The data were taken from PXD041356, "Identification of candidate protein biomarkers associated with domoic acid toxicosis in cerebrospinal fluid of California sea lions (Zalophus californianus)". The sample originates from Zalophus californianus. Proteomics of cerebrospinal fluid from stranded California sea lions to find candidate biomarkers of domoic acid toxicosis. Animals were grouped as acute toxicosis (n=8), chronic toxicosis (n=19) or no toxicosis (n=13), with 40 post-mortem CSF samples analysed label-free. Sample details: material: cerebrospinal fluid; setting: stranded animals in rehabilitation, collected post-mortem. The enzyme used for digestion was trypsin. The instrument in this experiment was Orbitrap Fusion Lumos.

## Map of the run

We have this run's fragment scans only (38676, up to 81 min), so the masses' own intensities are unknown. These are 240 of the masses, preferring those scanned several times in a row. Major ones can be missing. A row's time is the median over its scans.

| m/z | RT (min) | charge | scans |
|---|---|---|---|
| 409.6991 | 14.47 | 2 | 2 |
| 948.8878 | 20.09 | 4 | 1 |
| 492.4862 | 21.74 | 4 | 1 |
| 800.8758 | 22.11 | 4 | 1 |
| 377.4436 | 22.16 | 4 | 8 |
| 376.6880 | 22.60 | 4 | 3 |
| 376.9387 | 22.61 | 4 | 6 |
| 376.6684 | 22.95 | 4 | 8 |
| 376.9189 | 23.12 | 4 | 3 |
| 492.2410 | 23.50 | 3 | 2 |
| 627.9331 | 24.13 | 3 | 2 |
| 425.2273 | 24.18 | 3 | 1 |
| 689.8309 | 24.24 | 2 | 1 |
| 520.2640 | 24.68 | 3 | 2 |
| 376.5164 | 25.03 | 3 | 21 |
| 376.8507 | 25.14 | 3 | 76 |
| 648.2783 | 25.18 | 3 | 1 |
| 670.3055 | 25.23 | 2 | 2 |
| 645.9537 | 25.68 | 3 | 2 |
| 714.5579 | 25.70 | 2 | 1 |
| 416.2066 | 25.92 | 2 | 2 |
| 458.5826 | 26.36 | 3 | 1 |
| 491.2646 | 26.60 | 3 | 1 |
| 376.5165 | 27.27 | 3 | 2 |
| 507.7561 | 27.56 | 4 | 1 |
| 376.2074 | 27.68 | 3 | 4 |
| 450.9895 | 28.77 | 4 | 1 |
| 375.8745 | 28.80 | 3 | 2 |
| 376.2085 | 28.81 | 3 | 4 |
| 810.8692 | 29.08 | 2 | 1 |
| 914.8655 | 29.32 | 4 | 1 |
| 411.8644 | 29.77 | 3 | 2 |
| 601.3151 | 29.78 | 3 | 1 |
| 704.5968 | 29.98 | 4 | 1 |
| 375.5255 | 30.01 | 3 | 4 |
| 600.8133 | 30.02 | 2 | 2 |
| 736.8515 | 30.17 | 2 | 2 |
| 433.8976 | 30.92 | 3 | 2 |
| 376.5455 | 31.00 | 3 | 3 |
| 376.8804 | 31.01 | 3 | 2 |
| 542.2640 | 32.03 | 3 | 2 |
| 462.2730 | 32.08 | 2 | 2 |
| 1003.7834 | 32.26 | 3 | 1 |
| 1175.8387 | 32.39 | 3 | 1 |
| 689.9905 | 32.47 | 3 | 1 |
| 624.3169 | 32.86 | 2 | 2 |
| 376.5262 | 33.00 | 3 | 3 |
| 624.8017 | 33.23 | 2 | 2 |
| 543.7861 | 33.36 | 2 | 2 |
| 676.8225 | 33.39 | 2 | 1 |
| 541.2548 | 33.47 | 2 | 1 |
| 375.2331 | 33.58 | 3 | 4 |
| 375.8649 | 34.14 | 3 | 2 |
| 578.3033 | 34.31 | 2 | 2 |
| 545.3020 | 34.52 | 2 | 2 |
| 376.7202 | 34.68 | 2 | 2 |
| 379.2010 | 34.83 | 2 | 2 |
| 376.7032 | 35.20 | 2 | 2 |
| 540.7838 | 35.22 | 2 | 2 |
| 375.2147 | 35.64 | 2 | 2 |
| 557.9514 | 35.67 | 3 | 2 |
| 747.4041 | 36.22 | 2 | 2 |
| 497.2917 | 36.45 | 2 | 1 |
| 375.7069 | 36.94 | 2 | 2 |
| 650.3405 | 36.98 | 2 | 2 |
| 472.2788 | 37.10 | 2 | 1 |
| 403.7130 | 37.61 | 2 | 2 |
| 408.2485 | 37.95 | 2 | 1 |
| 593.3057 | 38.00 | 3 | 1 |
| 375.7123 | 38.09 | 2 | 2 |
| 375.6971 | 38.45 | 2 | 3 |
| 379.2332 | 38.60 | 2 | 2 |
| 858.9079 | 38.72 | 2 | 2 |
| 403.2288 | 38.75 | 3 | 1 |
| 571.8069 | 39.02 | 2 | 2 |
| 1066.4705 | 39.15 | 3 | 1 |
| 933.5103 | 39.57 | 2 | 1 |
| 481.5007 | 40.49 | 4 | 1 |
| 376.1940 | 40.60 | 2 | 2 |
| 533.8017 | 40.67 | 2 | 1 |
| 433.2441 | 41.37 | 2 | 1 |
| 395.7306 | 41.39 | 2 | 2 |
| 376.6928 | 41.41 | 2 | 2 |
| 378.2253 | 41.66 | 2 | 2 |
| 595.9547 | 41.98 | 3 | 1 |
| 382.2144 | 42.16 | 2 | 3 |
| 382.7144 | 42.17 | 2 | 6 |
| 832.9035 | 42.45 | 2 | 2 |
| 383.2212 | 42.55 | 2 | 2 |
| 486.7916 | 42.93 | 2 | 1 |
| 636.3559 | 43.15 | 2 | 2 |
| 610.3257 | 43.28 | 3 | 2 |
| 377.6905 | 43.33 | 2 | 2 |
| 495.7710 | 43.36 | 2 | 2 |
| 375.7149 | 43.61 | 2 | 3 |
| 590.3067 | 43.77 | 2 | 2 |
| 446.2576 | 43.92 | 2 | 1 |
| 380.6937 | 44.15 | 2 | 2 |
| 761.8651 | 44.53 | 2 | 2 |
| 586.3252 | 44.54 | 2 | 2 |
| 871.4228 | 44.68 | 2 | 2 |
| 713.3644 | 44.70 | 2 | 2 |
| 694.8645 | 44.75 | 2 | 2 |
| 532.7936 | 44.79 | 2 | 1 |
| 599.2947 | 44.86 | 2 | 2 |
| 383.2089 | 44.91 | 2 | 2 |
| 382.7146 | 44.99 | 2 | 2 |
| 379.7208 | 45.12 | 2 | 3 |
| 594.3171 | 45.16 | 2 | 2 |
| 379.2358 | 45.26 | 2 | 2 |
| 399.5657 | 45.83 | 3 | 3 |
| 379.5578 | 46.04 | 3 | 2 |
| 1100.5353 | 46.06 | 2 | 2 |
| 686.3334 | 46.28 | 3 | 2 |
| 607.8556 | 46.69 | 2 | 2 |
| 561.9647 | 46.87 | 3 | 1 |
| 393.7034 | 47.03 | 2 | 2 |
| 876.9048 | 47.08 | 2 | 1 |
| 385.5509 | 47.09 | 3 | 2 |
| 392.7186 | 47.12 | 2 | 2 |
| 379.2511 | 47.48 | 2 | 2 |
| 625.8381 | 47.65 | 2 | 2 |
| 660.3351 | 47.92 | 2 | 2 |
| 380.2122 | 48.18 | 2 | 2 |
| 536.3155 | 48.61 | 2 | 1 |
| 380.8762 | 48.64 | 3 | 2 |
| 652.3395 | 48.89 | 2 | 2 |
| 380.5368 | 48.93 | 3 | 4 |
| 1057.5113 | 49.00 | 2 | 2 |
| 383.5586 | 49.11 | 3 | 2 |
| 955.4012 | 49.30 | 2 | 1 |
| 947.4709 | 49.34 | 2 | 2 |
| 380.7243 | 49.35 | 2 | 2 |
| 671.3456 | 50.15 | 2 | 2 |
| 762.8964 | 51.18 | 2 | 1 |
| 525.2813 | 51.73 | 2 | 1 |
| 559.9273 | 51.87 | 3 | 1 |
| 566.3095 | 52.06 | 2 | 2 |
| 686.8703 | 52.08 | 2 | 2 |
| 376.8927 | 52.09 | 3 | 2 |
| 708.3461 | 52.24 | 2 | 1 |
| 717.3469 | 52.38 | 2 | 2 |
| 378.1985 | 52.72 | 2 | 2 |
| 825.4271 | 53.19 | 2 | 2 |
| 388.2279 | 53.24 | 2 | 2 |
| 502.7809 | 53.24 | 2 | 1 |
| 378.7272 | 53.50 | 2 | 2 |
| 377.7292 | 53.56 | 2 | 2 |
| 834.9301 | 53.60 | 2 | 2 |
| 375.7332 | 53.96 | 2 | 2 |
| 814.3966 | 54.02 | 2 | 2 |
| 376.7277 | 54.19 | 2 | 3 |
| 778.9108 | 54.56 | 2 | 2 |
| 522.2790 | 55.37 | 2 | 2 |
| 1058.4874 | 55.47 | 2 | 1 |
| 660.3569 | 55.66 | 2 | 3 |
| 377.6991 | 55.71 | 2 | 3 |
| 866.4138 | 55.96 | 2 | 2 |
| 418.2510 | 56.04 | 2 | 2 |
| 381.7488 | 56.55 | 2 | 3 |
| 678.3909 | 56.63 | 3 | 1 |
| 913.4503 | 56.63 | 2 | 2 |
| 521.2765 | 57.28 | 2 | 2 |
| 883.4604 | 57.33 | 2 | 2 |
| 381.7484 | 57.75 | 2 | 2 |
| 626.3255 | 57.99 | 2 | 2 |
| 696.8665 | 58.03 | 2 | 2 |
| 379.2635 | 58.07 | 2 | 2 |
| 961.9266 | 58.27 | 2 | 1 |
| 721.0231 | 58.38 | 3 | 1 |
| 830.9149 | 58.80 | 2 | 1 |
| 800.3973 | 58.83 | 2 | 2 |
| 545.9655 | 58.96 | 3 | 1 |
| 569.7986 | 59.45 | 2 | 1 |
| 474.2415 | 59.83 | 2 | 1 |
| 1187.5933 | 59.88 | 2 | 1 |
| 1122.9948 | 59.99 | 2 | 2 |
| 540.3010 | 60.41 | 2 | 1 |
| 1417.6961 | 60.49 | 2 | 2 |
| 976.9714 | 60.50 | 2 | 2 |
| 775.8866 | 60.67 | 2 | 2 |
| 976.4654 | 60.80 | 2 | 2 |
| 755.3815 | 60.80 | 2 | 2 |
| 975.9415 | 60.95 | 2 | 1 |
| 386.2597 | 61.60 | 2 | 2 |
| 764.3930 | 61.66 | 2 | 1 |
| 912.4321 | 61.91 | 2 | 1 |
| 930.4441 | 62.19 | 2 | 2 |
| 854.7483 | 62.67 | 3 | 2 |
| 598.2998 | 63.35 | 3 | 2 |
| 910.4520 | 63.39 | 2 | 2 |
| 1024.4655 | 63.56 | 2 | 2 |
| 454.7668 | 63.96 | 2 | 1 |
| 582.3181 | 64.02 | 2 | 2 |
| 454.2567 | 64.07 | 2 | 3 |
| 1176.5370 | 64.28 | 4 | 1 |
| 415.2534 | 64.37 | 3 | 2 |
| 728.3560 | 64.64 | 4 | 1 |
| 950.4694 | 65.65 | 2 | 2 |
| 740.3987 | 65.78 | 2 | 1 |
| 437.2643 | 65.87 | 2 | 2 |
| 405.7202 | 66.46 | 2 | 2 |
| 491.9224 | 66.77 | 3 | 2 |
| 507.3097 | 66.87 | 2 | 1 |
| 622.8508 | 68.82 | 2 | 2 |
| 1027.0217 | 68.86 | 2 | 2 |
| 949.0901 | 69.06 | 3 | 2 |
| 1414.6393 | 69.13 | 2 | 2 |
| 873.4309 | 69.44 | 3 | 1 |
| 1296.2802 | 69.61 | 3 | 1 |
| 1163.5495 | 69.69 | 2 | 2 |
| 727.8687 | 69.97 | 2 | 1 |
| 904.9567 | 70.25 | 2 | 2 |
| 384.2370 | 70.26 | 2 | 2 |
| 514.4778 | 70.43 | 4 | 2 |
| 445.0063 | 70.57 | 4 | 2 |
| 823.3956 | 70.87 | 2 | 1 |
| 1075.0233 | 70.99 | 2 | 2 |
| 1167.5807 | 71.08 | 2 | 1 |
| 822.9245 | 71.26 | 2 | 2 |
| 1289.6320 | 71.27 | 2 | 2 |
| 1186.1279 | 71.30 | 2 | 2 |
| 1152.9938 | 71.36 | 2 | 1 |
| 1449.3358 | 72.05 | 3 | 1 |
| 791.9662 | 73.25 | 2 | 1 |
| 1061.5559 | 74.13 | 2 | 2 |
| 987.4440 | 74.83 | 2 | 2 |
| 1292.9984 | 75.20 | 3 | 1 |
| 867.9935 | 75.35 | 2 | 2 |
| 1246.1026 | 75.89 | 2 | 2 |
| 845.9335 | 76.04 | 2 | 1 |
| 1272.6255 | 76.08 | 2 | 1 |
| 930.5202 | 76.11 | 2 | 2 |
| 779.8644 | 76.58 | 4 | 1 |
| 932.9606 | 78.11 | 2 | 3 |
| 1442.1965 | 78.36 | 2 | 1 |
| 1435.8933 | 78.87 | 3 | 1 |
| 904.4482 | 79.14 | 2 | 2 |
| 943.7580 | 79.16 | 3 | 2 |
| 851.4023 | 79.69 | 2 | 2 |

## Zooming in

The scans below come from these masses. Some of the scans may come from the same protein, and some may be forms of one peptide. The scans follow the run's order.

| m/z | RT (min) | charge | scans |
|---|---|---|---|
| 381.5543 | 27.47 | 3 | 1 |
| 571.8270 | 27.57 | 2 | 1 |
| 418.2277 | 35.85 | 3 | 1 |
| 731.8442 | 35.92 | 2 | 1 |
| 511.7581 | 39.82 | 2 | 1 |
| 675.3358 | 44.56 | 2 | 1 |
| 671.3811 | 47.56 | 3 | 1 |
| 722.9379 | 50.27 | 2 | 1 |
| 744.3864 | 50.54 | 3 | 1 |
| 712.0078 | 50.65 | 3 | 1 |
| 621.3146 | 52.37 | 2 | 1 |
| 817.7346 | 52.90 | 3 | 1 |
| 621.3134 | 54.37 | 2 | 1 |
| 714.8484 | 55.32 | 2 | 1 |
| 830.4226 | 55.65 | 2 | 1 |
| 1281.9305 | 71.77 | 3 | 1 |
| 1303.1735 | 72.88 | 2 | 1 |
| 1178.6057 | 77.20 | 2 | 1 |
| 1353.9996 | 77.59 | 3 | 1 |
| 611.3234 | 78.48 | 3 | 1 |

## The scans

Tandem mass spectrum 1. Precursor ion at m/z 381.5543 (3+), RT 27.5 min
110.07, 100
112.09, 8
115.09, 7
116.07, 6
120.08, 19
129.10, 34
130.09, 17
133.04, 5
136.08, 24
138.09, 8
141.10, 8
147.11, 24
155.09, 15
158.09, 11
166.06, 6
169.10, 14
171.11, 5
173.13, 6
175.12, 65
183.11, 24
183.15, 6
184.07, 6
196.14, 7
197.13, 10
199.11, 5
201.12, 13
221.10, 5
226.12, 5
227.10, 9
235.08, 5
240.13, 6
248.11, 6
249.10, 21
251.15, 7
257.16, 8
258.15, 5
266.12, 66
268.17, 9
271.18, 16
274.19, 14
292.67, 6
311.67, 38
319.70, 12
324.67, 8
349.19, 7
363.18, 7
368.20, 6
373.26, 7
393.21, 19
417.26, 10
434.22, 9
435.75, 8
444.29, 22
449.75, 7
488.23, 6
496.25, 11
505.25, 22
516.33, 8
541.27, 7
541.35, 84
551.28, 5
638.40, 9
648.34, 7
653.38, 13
Potential peptides:
* HQPAAPPAVVR, probability 99%
Assigned peaks: 110.07 imm(H) | 541.35 y5 | 266.12 b2 | 175.12 y1 | 505.25 b5 | 444.29 y4 | 249.10 b2-17 | 271.18 y5^2+ | 274.19 y2 | 169.10 int PA | 319.70 y6^2+ | 158.09 y1-17 | 434.22 b4 | 638.40 y6 | 268.17 int PAV | 257.16 y2-17 | 141.10 int PA-28 | 112.09 imm(R-17) | 373.26 y3 | 363.18 b3 | 248.11 b2-18 | 240.13 int PAA | 488.23 b5-17 | 226.12 int QP | 171.11 int AV

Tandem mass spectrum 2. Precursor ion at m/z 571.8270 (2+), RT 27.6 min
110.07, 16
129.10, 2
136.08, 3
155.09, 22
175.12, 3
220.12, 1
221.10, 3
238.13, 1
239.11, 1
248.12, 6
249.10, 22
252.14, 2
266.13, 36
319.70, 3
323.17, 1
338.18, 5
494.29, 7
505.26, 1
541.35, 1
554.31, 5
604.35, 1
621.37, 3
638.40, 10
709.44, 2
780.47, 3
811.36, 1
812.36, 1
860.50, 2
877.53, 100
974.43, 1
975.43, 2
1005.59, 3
The same neutral mass as scan 1, at another charge and at about the same time. Shared peaks include that scan's b2, b5, y1, y5, y6 and y6^2+.
Potential peptides:
* HQPAAPPAVVR, probability 99%
Assigned peaks: 877.53 y9 | 266.13 b2 | 249.10 b2-17 | 110.07 imm(H) | 638.40 y6 | 248.12 b2-18 | 780.47 y8 | 319.70 y6^2+ | 175.12 y1 | 1005.59 y10 | 621.37 y6-17 | 709.44 y7 | 860.50 y9-17 | 541.35 y5 | 505.26 b5 | 238.13 a2

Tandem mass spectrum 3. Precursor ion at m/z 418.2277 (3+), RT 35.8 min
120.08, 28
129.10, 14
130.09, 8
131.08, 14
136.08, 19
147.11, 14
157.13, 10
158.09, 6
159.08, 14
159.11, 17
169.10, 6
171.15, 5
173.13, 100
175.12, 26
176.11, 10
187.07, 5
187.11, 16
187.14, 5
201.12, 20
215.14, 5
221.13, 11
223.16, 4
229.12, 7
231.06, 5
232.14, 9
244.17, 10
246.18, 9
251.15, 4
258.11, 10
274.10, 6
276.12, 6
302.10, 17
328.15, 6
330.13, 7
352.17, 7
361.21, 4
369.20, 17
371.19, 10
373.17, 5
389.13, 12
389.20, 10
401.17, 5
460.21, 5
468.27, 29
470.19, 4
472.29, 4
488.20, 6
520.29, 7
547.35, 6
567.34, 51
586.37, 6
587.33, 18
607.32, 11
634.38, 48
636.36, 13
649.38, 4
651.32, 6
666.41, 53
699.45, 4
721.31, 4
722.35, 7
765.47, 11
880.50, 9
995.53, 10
Potential peptides:
* VSADDVVVVHGR, probability 99%
Assigned peaks: 666.41 y6 | 567.34 y5 | 468.27 y4 | 175.12 y1 | 369.20 y3 | 302.10 int ADD | 159.11 a2 | 187.11 b2 | 389.13 int SADD | 765.47 y7 | 995.53 y9 | 232.14 y2 | 880.50 y8 | 330.13 int DDV | 352.17 y3-17 | 488.20 b5 | 158.09 y1-17 | 169.10 b2-18 | 274.10 int SAD | 373.17 b4 | 401.17 int ADDV | 460.21 a5 | 470.19 b5-18 | 649.38 y6-17

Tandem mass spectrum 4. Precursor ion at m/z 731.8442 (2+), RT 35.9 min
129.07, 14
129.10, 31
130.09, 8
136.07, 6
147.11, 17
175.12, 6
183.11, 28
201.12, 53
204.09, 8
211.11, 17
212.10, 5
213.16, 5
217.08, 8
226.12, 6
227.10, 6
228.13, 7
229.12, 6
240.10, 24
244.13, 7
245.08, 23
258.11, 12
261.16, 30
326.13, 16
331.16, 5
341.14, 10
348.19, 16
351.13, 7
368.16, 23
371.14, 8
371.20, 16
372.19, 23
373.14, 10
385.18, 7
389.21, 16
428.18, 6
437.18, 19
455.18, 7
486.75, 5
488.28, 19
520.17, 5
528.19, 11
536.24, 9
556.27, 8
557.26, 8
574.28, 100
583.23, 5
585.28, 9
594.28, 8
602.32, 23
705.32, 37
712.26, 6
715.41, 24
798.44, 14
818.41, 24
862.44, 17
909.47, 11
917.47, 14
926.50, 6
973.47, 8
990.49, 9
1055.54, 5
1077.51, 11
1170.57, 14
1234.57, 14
Potential peptides:
* EVDEQM[Oxidation]LNVQNK, probability 90%
Assigned peaks: 201.12 a2 | 129.10 y1-18 | 261.16 y2 | 715.41 y6 | 602.32 y5 | 372.19 y3-17 | 488.28 y4 | 862.44 y7 | 147.11 y1 | 211.11 b2-18 | 326.13 b3-18 | 371.20 y3-18 | 389.21 y3 | 798.44 y7-64 | 1170.57 y10-64 | 1234.57 y10 | 373.14 int DEQ | 990.49 y8 | 130.09 y1-17 | 973.47 y8-17 | 244.13 y2-17 | 455.18 b4-18 | 926.50 y8-64 | 229.12 b2 | 583.23 b5-18 | 1055.54 y9-64

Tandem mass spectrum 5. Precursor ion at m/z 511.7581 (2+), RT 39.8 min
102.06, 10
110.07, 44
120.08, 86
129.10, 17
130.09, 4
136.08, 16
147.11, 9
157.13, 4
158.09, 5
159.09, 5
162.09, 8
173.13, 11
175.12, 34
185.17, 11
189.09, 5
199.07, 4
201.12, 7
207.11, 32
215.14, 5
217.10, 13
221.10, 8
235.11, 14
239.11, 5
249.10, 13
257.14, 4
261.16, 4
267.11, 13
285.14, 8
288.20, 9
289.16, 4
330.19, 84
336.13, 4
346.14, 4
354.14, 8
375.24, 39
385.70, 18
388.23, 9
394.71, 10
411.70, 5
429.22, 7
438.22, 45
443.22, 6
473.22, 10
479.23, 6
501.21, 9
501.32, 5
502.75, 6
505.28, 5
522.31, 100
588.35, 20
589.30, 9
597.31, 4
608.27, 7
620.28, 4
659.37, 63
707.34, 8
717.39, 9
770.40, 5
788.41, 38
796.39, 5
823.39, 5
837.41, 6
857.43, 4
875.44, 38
Potential peptides:
* FSEHFSIR, probability 99%
Assigned peaks: 522.31 y4 | 120.08 imm(F) | 330.19 y5^2+ | 659.37 y5 | 438.22 y7^2+ | 110.07 imm(H) | 375.24 y3 | 875.44 y7 | 788.41 y6 | 175.12 y1 | 207.11 a2 | 385.70 y6-18^2+ | 235.11 b2 | 267.11 int EH | 249.10 int EH-18 | 217.10 b2-18 | 173.13 int SI-28 | 473.22 a4 | 394.71 y6^2+ | 102.06 imm(E) | 501.21 b4 | 288.20 y2 | 354.14 int SEH | 285.14 int HF | 429.22 y7-18^2+ | 201.12 int SI | 502.75 prec-18^2+ | 770.40 y6-18 | 158.09 y1-17 | 239.11 int EH-28 | 505.28 y4-17 | 346.14 b3-18 | 336.13 int SEH-18 | 257.14 int HF-28 | 857.43 y7-18
Further peaks fit a co-eluting peptide: EWVESMGGK (2+, m/z 511.74): 147.11 y1 | 261.16 y3 | 479.23 y5 | 608.27 y6 | 707.34 y7

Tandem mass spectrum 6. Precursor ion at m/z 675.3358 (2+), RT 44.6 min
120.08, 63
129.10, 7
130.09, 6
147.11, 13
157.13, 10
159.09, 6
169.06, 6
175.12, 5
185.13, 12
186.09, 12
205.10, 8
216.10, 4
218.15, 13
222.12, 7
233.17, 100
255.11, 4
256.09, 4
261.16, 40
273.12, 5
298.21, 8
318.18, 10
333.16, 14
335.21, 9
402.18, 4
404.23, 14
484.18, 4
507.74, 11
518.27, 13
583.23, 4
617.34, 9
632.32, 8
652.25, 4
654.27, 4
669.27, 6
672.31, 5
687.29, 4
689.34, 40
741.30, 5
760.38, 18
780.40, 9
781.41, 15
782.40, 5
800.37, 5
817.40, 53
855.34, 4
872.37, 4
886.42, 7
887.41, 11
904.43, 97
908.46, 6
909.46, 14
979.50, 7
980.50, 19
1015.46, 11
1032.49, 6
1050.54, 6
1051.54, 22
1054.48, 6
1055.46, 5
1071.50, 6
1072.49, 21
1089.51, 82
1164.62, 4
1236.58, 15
Potential peptides:
* IFGQSGAGNNWAK, probability 99%
Assigned peaks: 233.17 a2 | 904.43 y9 | 1089.51 y11 | 120.08 imm(F) | 817.40 y8 | 261.16 b2 | 689.34 y6 | 1072.49 y11-17 | 760.38 y7 | 1236.58 y12 | 404.23 y3 | 333.16 int FGQ | 218.15 y2 | 147.11 y1 | 518.27 y4 | 186.09 int GQ | 507.74 y10-18^2+ | 1015.46 y10-17 | 887.41 y9-17 | 318.18 b3 | 205.10 int FG | 632.32 y5 | 129.10 y1-18 | 886.42 y9-18 | 1032.49 y10 | 159.09 imm(W) | 1071.50 y11-18 | 130.09 y1-17 | 800.37 y8-17 | 672.31 y6-17 | 273.12 int GQS | 216.10 int QS | 255.11 int GQS-18

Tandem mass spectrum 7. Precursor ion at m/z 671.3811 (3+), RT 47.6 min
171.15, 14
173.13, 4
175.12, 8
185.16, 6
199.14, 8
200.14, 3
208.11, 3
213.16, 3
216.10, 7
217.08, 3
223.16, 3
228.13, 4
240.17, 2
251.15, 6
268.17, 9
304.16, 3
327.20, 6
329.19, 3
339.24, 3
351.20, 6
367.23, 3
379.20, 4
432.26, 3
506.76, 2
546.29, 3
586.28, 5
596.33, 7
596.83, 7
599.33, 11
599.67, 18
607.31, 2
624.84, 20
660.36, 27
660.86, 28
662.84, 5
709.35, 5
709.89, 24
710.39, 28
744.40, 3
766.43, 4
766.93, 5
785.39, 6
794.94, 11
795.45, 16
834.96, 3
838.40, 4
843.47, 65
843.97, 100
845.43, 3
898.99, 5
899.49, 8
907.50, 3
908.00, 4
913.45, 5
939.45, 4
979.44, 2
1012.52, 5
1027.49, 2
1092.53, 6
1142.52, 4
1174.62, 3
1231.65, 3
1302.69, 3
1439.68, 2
Potential peptides:
* VVQPGIVAGPGPVVRPC[Carbamidomethyl]PGR, probability 99%
Assigned peaks: 843.97 y17^2+ M+1 | 843.47 y17^2+ | 660.86 y13^2+ M+1 | 710.39 y14^2+ M+1 | 660.36 y13^2+ | 709.89 y14^2+ | 624.84 y12^2+ | 795.45 y16^2+ M+1 | 171.15 a2 | 794.94 y16^2+ | 268.17 int PGI | 199.14 b2 | 175.12 y1 | 899.49 y18-17^2+ M+1 | 596.83 y11^2+ M+1 | 596.33 y11^2+ | 351.20 int PGPV | 327.20 b3 | 898.99 y18-17^2+ | 586.28 y5 | 766.93 y15^2+ M+1 | 908.00 y18^2+ M+1 | 228.13 int VAG | 766.43 y15^2+ | 1174.62 y11-17 | 367.23 int PGIV | 1231.65 y12-17 | 834.96 y17-17^2+ | 1302.69 y13-17 | 907.50 y18^2+

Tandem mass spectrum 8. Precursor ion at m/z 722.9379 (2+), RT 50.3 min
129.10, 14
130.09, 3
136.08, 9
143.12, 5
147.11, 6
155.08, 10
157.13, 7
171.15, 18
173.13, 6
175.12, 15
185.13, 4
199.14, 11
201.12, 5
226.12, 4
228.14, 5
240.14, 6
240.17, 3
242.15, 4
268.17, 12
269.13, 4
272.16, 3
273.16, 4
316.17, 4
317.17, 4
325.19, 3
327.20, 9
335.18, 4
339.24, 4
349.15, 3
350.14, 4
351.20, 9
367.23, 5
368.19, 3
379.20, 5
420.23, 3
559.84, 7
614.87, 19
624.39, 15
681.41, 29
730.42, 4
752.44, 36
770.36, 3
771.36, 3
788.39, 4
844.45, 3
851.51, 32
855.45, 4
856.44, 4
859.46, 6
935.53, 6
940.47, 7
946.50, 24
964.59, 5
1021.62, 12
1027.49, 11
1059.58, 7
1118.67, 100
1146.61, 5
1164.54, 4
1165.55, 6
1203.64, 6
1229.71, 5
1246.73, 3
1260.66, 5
Compared with scan 7, the neutral mass is about 567.26 Da lighter. Shared peaks include scan 7's b2, b3 and y1. Moved by the same mass, divided by the ion's charge: that scan's y17^2+ to 559.84 (y12^2+ here).
Potential peptides:
* VVQPGIVAGPGPVVR, probability 99%
Assigned peaks: 1118.67 y12 | 752.44 y8 | 851.51 y9 | 681.41 y7 | 171.15 a2 | 624.39 y6 | 175.12 y1 | 1021.62 y11 | 268.17 int PGI | 199.14 b2 | 155.08 int PG | 327.20 b3 | 351.20 int PGPV | 559.84 y12^2+ | 367.23 int PGIV | 228.14 int VQ | 1229.71 y13-17 | 964.59 y10 | 226.12 int QP | 1246.73 y13 | 325.19 int VQP

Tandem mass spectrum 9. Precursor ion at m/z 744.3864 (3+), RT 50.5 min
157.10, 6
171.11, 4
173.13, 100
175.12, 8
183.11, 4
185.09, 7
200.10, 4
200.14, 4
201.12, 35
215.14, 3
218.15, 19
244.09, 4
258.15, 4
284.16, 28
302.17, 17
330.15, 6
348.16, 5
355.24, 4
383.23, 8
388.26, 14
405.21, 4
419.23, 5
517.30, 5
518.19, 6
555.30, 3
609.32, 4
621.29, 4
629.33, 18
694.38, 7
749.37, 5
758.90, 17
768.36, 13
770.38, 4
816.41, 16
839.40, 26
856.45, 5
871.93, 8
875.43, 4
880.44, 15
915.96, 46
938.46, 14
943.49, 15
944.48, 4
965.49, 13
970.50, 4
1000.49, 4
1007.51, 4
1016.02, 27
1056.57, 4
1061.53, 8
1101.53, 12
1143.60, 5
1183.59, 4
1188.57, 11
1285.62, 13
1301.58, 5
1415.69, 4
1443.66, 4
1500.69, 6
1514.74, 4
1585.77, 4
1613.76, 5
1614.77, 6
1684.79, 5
Potential peptides:
* SITVAQDEGIRPNTTMEGLAK, probability 99%
Assigned peaks: 173.13 a2 | 915.96 y17^2+ | 201.12 b2 | 284.16 b3-18 | 1016.02 y19^2+ | 218.15 y2 | 758.90 y14^2+ | 302.17 b3 | 816.41 y15^2+ | 880.44 y16^2+ | 388.26 y4 | 965.49 y18^2+ | 871.93 y16-17^2+ | 1061.53 y10 | 383.23 b4-18 | 694.38 y13^2+ | 517.30 y5 | 200.14 y2-18 | 171.11 int VA | 609.32 y11^2+ | 244.09 int QD | 200.10 int AQ | 183.11 b2-18 | 1007.51 b19^2+ | 215.14 int IT

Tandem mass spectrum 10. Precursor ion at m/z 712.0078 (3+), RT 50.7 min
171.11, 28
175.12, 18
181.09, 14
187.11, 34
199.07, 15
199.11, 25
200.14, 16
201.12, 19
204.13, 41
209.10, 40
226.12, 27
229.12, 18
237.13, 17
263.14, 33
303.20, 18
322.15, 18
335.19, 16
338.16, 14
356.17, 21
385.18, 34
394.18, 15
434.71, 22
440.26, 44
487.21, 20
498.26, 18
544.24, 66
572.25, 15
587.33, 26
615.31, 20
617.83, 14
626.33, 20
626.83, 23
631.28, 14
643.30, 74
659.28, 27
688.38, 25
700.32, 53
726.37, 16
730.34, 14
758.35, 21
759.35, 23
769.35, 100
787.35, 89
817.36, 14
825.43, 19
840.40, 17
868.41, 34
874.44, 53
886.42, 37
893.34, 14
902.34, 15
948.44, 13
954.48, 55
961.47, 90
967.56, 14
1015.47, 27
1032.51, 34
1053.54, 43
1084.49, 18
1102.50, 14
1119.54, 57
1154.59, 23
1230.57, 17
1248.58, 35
Potential peptides:
* HAFMGVGSVESASGETFHVGK, probability 99%
Assigned peaks: 769.35 b8-18 | 961.47 y9 | 787.35 b8 | 643.30 b6 | 544.24 b5 | 1119.54 y11 | 874.44 y8 | 700.32 b7 | 440.26 y4 | 204.13 y2 | 209.10 b2 | 886.42 b9 | 1248.58 y12 | 1032.51 y10 | 385.18 b8-18^2+ | 187.11 y2-17 | 868.41 b9-18 | 1015.47 b10 | 587.33 y5 | 688.38 y6 | 434.71 b9-18^2+ | 356.17 b3 | 615.31 a6 | 487.21 b4 | 201.12 int VE-28 | 229.12 int VE | 1084.49 b11-18 | 303.20 y3 | 322.15 b6^2+ | 237.13 int HV | 1230.57 y12-18 | 394.18 b8^2+ | 338.16 b3-18 | 1102.50 b11
Further peaks fit a co-eluting peptide: GNPTVEVDLYTSK (2+, m/z 711.86): 335.19 y3 | 498.26 y4 | 726.37 y6 | 825.43 y7 | 954.48 y8 | 1053.54 y9 | 1154.59 y10

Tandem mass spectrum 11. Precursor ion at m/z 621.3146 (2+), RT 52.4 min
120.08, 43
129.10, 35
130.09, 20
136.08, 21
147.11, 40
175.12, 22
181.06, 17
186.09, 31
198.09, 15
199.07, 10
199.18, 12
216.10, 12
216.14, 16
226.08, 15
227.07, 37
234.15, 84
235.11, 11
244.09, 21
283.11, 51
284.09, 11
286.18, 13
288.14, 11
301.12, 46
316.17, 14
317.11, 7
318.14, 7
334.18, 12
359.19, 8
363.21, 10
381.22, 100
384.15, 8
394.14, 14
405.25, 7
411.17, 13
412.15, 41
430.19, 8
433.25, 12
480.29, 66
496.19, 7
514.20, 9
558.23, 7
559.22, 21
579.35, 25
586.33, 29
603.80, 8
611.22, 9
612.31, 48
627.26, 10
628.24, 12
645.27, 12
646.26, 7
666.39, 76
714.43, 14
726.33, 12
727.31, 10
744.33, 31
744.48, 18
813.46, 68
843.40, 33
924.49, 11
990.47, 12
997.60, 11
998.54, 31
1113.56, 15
Potential peptides:
* QDGQFSVVFSK, probability 99%
Assigned peaks: 381.22 y3 | 234.15 y2 | 666.39 y6 | 813.46 y7 | 480.29 y4 | 283.11 b3-18 | 612.31 prec-18^2+ | 301.12 b3 | 120.08 imm(F) | 412.15 b4-17 | 147.11 y1 | 227.07 b2-17 | 129.10 y1-18 | 843.40 b8-18 | 186.09 int GQ | 744.33 b7-18 | 998.54 y9 | 579.35 y5 | 559.22 b5-17 | 244.09 b2 | 130.09 y1-17 | 216.14 y2-18 | 226.08 b2-18 | 1113.56 y10 | 316.17 int FSV-18 | 411.17 b4-18 | 286.18 int SVV | 645.27 b6-18 | 433.25 int FSVV | 216.10 a2 | 990.47 b9-18 | 334.18 int FSV | 924.49 y8-17 | 284.09 b3-17 | 235.11 int FS | 363.21 y3-18 | 558.23 b5-18

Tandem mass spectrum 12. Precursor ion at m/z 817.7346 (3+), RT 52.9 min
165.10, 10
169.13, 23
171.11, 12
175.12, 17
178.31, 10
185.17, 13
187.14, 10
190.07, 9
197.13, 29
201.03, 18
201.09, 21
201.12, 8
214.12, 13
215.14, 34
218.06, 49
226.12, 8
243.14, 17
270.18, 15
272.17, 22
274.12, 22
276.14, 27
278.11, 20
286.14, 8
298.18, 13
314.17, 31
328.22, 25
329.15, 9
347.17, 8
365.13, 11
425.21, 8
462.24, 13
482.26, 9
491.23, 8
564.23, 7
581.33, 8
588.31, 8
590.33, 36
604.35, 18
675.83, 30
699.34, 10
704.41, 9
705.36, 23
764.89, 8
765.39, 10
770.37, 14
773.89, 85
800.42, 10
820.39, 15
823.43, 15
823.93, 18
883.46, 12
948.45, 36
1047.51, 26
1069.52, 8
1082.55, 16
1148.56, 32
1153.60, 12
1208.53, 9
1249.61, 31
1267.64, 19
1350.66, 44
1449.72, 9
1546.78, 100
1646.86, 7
Potential peptides:
* GC[Carbamidomethyl]FQAEIVPVTTTVQDDKGTER, probability 99%
Assigned peaks: 1546.78 y14 | 773.89 y14^2+ | 218.06 b2 | 1350.66 y12 | 948.45 y8 | 590.33 y5 | 215.14 int EI-28 | 1148.56 y10 | 1249.61 y11 | 314.17 int AEI | 675.83 y12^2+ | 197.13 int VP | 276.14 int FQ | 1047.51 y9 | 705.36 y6 | 169.13 int VP-28 | 201.09 int AE | 823.93 y15^2+ M+1 | 175.12 y1 | 243.14 int EI | 820.39 y7 | 823.43 y15^2+ | 298.18 int PVT | 462.24 y4 | 365.13 b3 | 765.39 y14-17^2+ | 329.15 int QAE | 1449.72 y13 | 190.07 a2 | 201.12 int VT | 347.17 int FQA | 764.89 y14-18^2+ | 564.23 b5

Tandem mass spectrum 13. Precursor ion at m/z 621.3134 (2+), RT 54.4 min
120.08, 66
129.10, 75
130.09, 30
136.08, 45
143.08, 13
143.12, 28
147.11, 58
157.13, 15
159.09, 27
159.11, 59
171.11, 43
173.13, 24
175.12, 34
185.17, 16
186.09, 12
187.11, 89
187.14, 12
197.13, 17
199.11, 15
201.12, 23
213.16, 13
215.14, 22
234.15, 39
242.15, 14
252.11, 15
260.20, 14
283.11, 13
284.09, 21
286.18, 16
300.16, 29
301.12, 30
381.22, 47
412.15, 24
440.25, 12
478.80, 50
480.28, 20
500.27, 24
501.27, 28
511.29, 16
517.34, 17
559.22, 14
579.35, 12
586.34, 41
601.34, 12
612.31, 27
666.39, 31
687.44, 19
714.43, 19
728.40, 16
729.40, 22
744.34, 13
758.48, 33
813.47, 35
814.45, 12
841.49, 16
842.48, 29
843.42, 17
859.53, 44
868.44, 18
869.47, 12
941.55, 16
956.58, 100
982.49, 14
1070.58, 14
The same precursor as scan 11, but 2 min later. Shared peaks include scan 11's b3, y1, y2, y3, y4, y5 and y6.
Potential peptides:
* QDGQFSVVFSK, probability 99%
Assigned peaks: 129.10 y1-18 | 120.08 imm(F) | 147.11 y1 | 381.22 y3 | 234.15 y2 | 666.39 y6 | 130.09 y1-17 | 301.12 b3 | 612.31 prec-18^2+ | 412.15 b4-17 | 284.09 b3-17 | 480.28 y4 | 286.18 int SVV | 559.22 b5-17 | 744.34 b7-18 | 283.11 b3-18 | 579.35 y5

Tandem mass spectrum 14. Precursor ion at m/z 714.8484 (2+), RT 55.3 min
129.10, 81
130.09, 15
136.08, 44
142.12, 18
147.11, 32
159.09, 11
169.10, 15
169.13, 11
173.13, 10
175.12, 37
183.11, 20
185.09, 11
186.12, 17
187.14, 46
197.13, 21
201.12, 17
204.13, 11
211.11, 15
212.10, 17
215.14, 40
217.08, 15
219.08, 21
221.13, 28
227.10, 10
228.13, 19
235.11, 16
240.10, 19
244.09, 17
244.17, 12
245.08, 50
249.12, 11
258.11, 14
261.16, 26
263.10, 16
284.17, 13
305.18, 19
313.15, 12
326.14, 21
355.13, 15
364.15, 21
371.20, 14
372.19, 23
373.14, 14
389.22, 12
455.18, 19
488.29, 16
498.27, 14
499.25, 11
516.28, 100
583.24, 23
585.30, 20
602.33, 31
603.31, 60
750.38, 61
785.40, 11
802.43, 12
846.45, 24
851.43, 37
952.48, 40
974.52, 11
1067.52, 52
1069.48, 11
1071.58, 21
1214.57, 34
Potential peptides:
* [Gln->pyro-Glu]-QVDEQMLNVQNK, probability 99%
Assigned peaks: 129.10 y1-18 | 147.11 y1 | 602.33 y5 | 261.16 y2 | 846.45 y7 | 583.24 b5 | 372.19 y3-17 | 326.14 b3 | 183.11 a2 | 585.30 y5-17 | 455.18 b4 | 488.29 y4 | 211.11 b2 | 130.09 y1-17 | 355.13 int DEQ-18 | 371.20 y3-18 | 373.14 int DEQ | 389.22 y3 | 974.52 y8

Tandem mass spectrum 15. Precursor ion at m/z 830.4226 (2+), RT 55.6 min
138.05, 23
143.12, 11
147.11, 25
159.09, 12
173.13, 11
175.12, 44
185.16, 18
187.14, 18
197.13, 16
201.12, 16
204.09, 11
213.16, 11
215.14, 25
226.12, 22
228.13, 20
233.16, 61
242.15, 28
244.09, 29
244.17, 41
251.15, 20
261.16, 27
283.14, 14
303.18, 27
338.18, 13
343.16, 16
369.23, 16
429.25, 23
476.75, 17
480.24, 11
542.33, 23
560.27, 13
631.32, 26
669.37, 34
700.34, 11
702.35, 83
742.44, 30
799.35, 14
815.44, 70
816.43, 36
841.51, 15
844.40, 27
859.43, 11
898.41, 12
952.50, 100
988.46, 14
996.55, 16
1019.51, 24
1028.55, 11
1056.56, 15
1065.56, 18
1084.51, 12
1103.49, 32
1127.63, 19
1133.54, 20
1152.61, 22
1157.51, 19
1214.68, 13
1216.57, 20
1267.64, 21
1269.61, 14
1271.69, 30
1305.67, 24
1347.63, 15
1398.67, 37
Potential peptides:
* FIMDSLHIAAQEQR with an M+1 precursor, probability 99%
Assigned peaks: 952.50 y8 | 702.35 y6 | 815.44 y7 | 233.16 a2 | 175.12 y1 | 1398.67 y12 | 844.40 b7 | 261.16 b2 | 303.18 y2 | 631.32 y5 | 1152.61 y10 | 1267.64 y11 | 1065.56 y9 | 476.75 y8^2+ | 560.27 y4 | 338.18 int SLH

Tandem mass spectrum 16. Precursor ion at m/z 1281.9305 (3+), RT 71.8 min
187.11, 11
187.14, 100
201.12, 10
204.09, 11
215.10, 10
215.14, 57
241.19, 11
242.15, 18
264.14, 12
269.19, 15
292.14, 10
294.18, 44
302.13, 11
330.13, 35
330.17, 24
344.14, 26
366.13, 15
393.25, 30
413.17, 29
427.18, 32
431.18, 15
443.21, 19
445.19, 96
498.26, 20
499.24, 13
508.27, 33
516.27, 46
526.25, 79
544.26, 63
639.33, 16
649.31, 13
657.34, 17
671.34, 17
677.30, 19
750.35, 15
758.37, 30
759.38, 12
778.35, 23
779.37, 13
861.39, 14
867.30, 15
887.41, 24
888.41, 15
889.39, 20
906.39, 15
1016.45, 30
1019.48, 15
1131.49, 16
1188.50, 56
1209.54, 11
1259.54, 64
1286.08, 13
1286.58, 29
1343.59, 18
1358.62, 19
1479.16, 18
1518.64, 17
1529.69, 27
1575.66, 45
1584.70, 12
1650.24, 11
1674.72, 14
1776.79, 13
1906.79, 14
Potential peptides: none found

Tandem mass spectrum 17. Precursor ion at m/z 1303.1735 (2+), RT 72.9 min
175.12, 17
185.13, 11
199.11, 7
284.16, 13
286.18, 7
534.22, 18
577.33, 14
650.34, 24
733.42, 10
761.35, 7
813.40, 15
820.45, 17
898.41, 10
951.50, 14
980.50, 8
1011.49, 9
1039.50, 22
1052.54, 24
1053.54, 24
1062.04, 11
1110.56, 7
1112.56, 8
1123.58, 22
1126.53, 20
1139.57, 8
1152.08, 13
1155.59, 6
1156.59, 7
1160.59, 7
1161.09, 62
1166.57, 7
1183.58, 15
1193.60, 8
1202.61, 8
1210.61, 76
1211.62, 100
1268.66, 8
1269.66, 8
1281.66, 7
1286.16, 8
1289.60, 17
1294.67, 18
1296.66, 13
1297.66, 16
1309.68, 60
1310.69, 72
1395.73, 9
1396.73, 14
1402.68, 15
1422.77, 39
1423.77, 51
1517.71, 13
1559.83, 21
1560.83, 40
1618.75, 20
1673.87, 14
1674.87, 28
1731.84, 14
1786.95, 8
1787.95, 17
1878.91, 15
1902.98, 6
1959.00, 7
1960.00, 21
Potential peptides:
* LATPTYGDLNHLVSATMSGVTTSLR, probability 99%
Assigned peaks: 1211.62 y12 M+1 | 1210.61 y12 | 1310.69 y13 M+1 | 1309.68 y13 | 1423.77 y14 M+1 | 1422.77 y14 | 1053.54 y10 M+1 | 1052.54 y10 | 1123.58 y11 | 1559.83 y15 | 1294.67 prec-17^2+ | 534.22 int PTYGD | 175.12 y1 | 820.45 y8 | 1297.66 b12 M+1 | 1183.58 b11 | 577.33 y5 | 1396.73 b13 M+1 | 951.50 y9 | 1673.87 y16 | 1296.66 b12 | 1152.08 y22-17^2+ | 185.13 b2 | 733.42 y7 | 1395.73 b13 | 1269.66 a12 M+1 | 1202.61 y23-17^2+ | 1268.66 a12 | 1786.95 y17 | 1156.59 a11 M+1 | 1160.59 y22^2+ | 1959.00 y19 | 286.18 b3 | 1155.59 a11
Further peaks fit a co-eluting peptide: STLINSLFLTDLYSPEYPGPSHR (2+, m/z 1304.16): 650.34 y6 | 813.40 y7 | 1039.50 y9 | 1126.53 y10 | 1289.60 y11 | 1402.68 y12 | 1517.71 y13 | 1618.75 y14 | 1731.84 y15 | 1878.91 y16

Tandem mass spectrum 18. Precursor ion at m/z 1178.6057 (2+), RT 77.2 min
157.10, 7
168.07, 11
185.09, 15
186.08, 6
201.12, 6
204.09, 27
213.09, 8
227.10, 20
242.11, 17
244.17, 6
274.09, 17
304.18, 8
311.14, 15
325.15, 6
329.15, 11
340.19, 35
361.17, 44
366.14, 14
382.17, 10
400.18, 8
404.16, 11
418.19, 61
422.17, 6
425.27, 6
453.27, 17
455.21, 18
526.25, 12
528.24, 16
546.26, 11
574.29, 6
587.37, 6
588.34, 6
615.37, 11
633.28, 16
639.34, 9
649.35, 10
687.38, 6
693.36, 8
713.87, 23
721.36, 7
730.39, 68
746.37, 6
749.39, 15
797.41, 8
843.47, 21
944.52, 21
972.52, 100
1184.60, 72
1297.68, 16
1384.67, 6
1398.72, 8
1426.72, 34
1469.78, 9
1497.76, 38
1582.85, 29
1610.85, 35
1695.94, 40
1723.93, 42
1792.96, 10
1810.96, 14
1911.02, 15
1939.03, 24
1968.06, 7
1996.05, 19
Potential peptides:
* RFPTIDIEPDIEALLSQGPSSA, probability 99%
Assigned peaks: 972.52 b8 | 1184.60 b10 | 730.39 b6 | 418.19 y5 | 361.17 y4 | 1723.93 b15 | 1695.94 a15 | 1497.76 b13 | 340.19 int IEP | 1610.85 b14 | 1426.72 b12 | 1582.85 a14 | 1939.03 b17 | 713.87 b12^2+ | 843.47 b7 | 944.52 a8 | 227.10 int EP | 1996.05 b18 | 455.21 int DIEP | 242.11 int GPS | 1297.68 b11 | 633.28 y7 | 528.24 y6-18 | 749.39 b13^2+ | 1911.02 a17 | 185.09 int PS | 1810.96 b16 | 526.25 int PDIEA | 546.26 y6 | 329.15 int GPSS | 615.37 b5 | 649.35 b11^2+ | 1792.96 b16-18 | 1469.78 a13 | 639.34 int PDIEAL | 1398.72 a12 | 213.09 int PD | 797.41 b14-17^2+ | 400.18 y5-18 | 304.18 b2 | 157.10 int PS-28 | 1968.06 a18 | 201.12 int LS | 746.37 y8 | 587.37 a5

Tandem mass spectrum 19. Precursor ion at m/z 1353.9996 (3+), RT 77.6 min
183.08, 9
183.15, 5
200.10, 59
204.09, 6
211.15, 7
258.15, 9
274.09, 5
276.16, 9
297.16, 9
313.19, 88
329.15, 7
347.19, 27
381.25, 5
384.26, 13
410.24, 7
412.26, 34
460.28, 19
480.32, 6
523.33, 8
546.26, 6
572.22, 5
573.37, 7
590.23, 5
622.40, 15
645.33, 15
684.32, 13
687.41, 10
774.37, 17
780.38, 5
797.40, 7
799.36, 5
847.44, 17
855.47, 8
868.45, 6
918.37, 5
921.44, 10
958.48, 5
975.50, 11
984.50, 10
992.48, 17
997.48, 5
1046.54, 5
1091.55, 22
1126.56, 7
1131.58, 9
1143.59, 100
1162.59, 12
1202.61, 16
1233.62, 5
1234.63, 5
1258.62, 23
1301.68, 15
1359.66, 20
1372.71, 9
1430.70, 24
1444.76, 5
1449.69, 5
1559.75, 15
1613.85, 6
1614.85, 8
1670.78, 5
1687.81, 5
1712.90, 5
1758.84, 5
Potential peptides:
* AQLVPLPPSTYVEFAVAATDC[Carbamidomethyl]AAQEATDPAQC[Carbamidomethyl]NLLAEK, probability 99%
Assigned peaks: 1143.59 y10 | 313.19 b3 | 200.10 b2 | 412.26 b4 | 347.19 y3 | 1430.70 y13 | 1258.62 y11 | 1359.66 y12 | 460.28 y4 | 847.44 y7 | 1559.75 y14 | 622.40 b6 | 645.33 int PPSTYV | 684.32 int PAQC[Carbamidomethyl]NL | 384.26 a4 | 975.50 y8 | 687.41 y6 | 258.15 y2-18 | 276.16 y2 | 183.08 b2-17 | 297.16 int PAQ | 1614.85 b15 M+1 | 1126.56 y10-17 | 573.37 y5 | 211.15 int PL | 329.15 int AQE | 546.26 int PPSTY | 1613.85 b15 | 958.48 y8-17 | 1758.84 y16 | 1670.78 y15-17 | 1687.81 y15 | 1046.54 y9 | 780.38 y14^2+ | 183.15 int PL-28

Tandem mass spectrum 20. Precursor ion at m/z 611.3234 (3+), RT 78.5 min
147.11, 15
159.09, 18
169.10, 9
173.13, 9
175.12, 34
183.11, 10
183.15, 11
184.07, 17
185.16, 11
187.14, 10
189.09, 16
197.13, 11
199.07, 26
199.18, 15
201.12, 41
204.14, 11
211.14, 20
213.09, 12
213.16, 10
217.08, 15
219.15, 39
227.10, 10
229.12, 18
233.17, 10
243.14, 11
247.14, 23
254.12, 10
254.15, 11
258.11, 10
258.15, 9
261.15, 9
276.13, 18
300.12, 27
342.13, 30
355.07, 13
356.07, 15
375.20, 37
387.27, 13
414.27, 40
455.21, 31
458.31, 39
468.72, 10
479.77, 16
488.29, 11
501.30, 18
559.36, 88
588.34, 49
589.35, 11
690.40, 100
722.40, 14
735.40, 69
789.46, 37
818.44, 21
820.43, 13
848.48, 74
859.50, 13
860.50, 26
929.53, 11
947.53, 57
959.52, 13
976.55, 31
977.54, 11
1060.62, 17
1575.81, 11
Potential peptides:
* DTTPDELLSAVMTAVLR, probability 99%
Assigned peaks: 690.40 y6 | 559.36 y5 | 947.53 y9 | 458.31 y4 | 789.46 y7 | 175.12 y1 | 455.21 int PDEL | 342.13 int PDE | 300.12 b3-18 | 860.50 y8 | 199.07 b2-18 | 1060.62 y10 | 189.09 a2 | 217.08 b2 | 387.27 y3 | 929.53 y9-18 | 258.15 int SAV
Further peaks fit a co-eluting peptide: VFQLFSSPLGK (2+, m/z 611.85): 147.11 y1 | 204.14 y2 | 247.14 b2 | 375.20 b3 | 414.27 y4 | 488.29 b4 | 501.30 y5 | 588.34 y6 | 735.40 y7 | 848.48 y8 | 976.55 y9

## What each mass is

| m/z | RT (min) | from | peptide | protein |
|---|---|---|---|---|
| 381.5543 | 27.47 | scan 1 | HQPAAPPAVVR | Myelin-associated oligodendrocyte basic protein isoform X1 (A0A6J2CBQ2) |
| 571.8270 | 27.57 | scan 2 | HQPAAPPAVVR | Myelin-associated oligodendrocyte basic protein isoform X1 (A0A6J2CBQ2) |
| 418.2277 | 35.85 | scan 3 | VSADDVVVVHGR | ACAA1 |
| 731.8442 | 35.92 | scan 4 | EVDEQM[Oxidation]LNVQNK | TUBB4B |
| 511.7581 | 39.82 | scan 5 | FSEHFSIR | Myelin-associated oligodendrocyte basic protein isoform X1 (A0A6J2CBQ2) |
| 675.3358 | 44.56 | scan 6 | IFGQSGAGNNWAK | a variant or close relative of TUBB4B |
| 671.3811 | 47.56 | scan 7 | VVQPGIVAGPGPVVRPC[Carbamidomethyl]PGR | AHSG |
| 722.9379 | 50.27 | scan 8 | VVQPGIVAGPGPVVR | AHSG |
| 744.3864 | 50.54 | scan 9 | SITVAQDEGIRPNTTMEGLAK | ACAA1 |
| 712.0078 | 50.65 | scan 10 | HAFMGVGSVESASGETFHVGK | AHSG |
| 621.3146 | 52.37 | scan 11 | QDGQFSVVFSK | AHSG |
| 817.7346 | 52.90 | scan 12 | GC[Carbamidomethyl]FQAEIVPVTTTVQDDKGTER | ACAA1 |
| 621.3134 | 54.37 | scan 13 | QDGQFSVVFSK | AHSG |
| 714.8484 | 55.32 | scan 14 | [Gln->pyro-Glu]-QVDEQMLNVQNK | a variant or close relative of TUBB4B |
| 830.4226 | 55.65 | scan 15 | FIMDSLHIAAQEQR with an M+1 precursor | MFN2 |
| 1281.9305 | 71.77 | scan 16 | unknown | - |
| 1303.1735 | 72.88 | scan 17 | LATPTYGDLNHLVSATMSGVTTSLR | a variant or close relative of TUBB4B |
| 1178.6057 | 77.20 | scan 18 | RFPTIDIEPDIEALLSQGPSSA | GPX1 |
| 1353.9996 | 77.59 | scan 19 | AQLVPLPPSTYVEFAVAATDC[Carbamidomethyl]AAQEATDPAQC[Carbamidomethyl]NLLAEK | AHSG |
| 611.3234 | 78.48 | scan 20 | DTTPDELLSAVMTAVLR | ACAA1 |

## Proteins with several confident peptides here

- Scans 1, 2 and 5: 2 peptides of Myelin-associated oligodendrocyte basic protein isoform X1 (LOC113917270, A0A6J2CBQ2). These scans cover residues 18-25 and 106-116 of its 176 residues.
- Scans 3, 9, 12 and 20: 4 peptides of 3-ketoacyl-CoA thiolase, peroxisomal (ACAA1, A0A6J2C3J9). These scans cover residues 35-46, 60-76 and 219-261 of its 426 residues.
- Scans 4, 6, 14 and 17: 4 peptides of Tubulin beta chain (TUBB4B, A0A6J2ES56) or of its close relatives.
- Scans 7, 8, 10, 11, 13 and 19: 5 peptides of Alpha-2-HS-glycoprotein (AHSG, A0A6J2CBX7). These scans cover residues 121-131, 188-225, 315-335 and 339-358 of its 364 residues.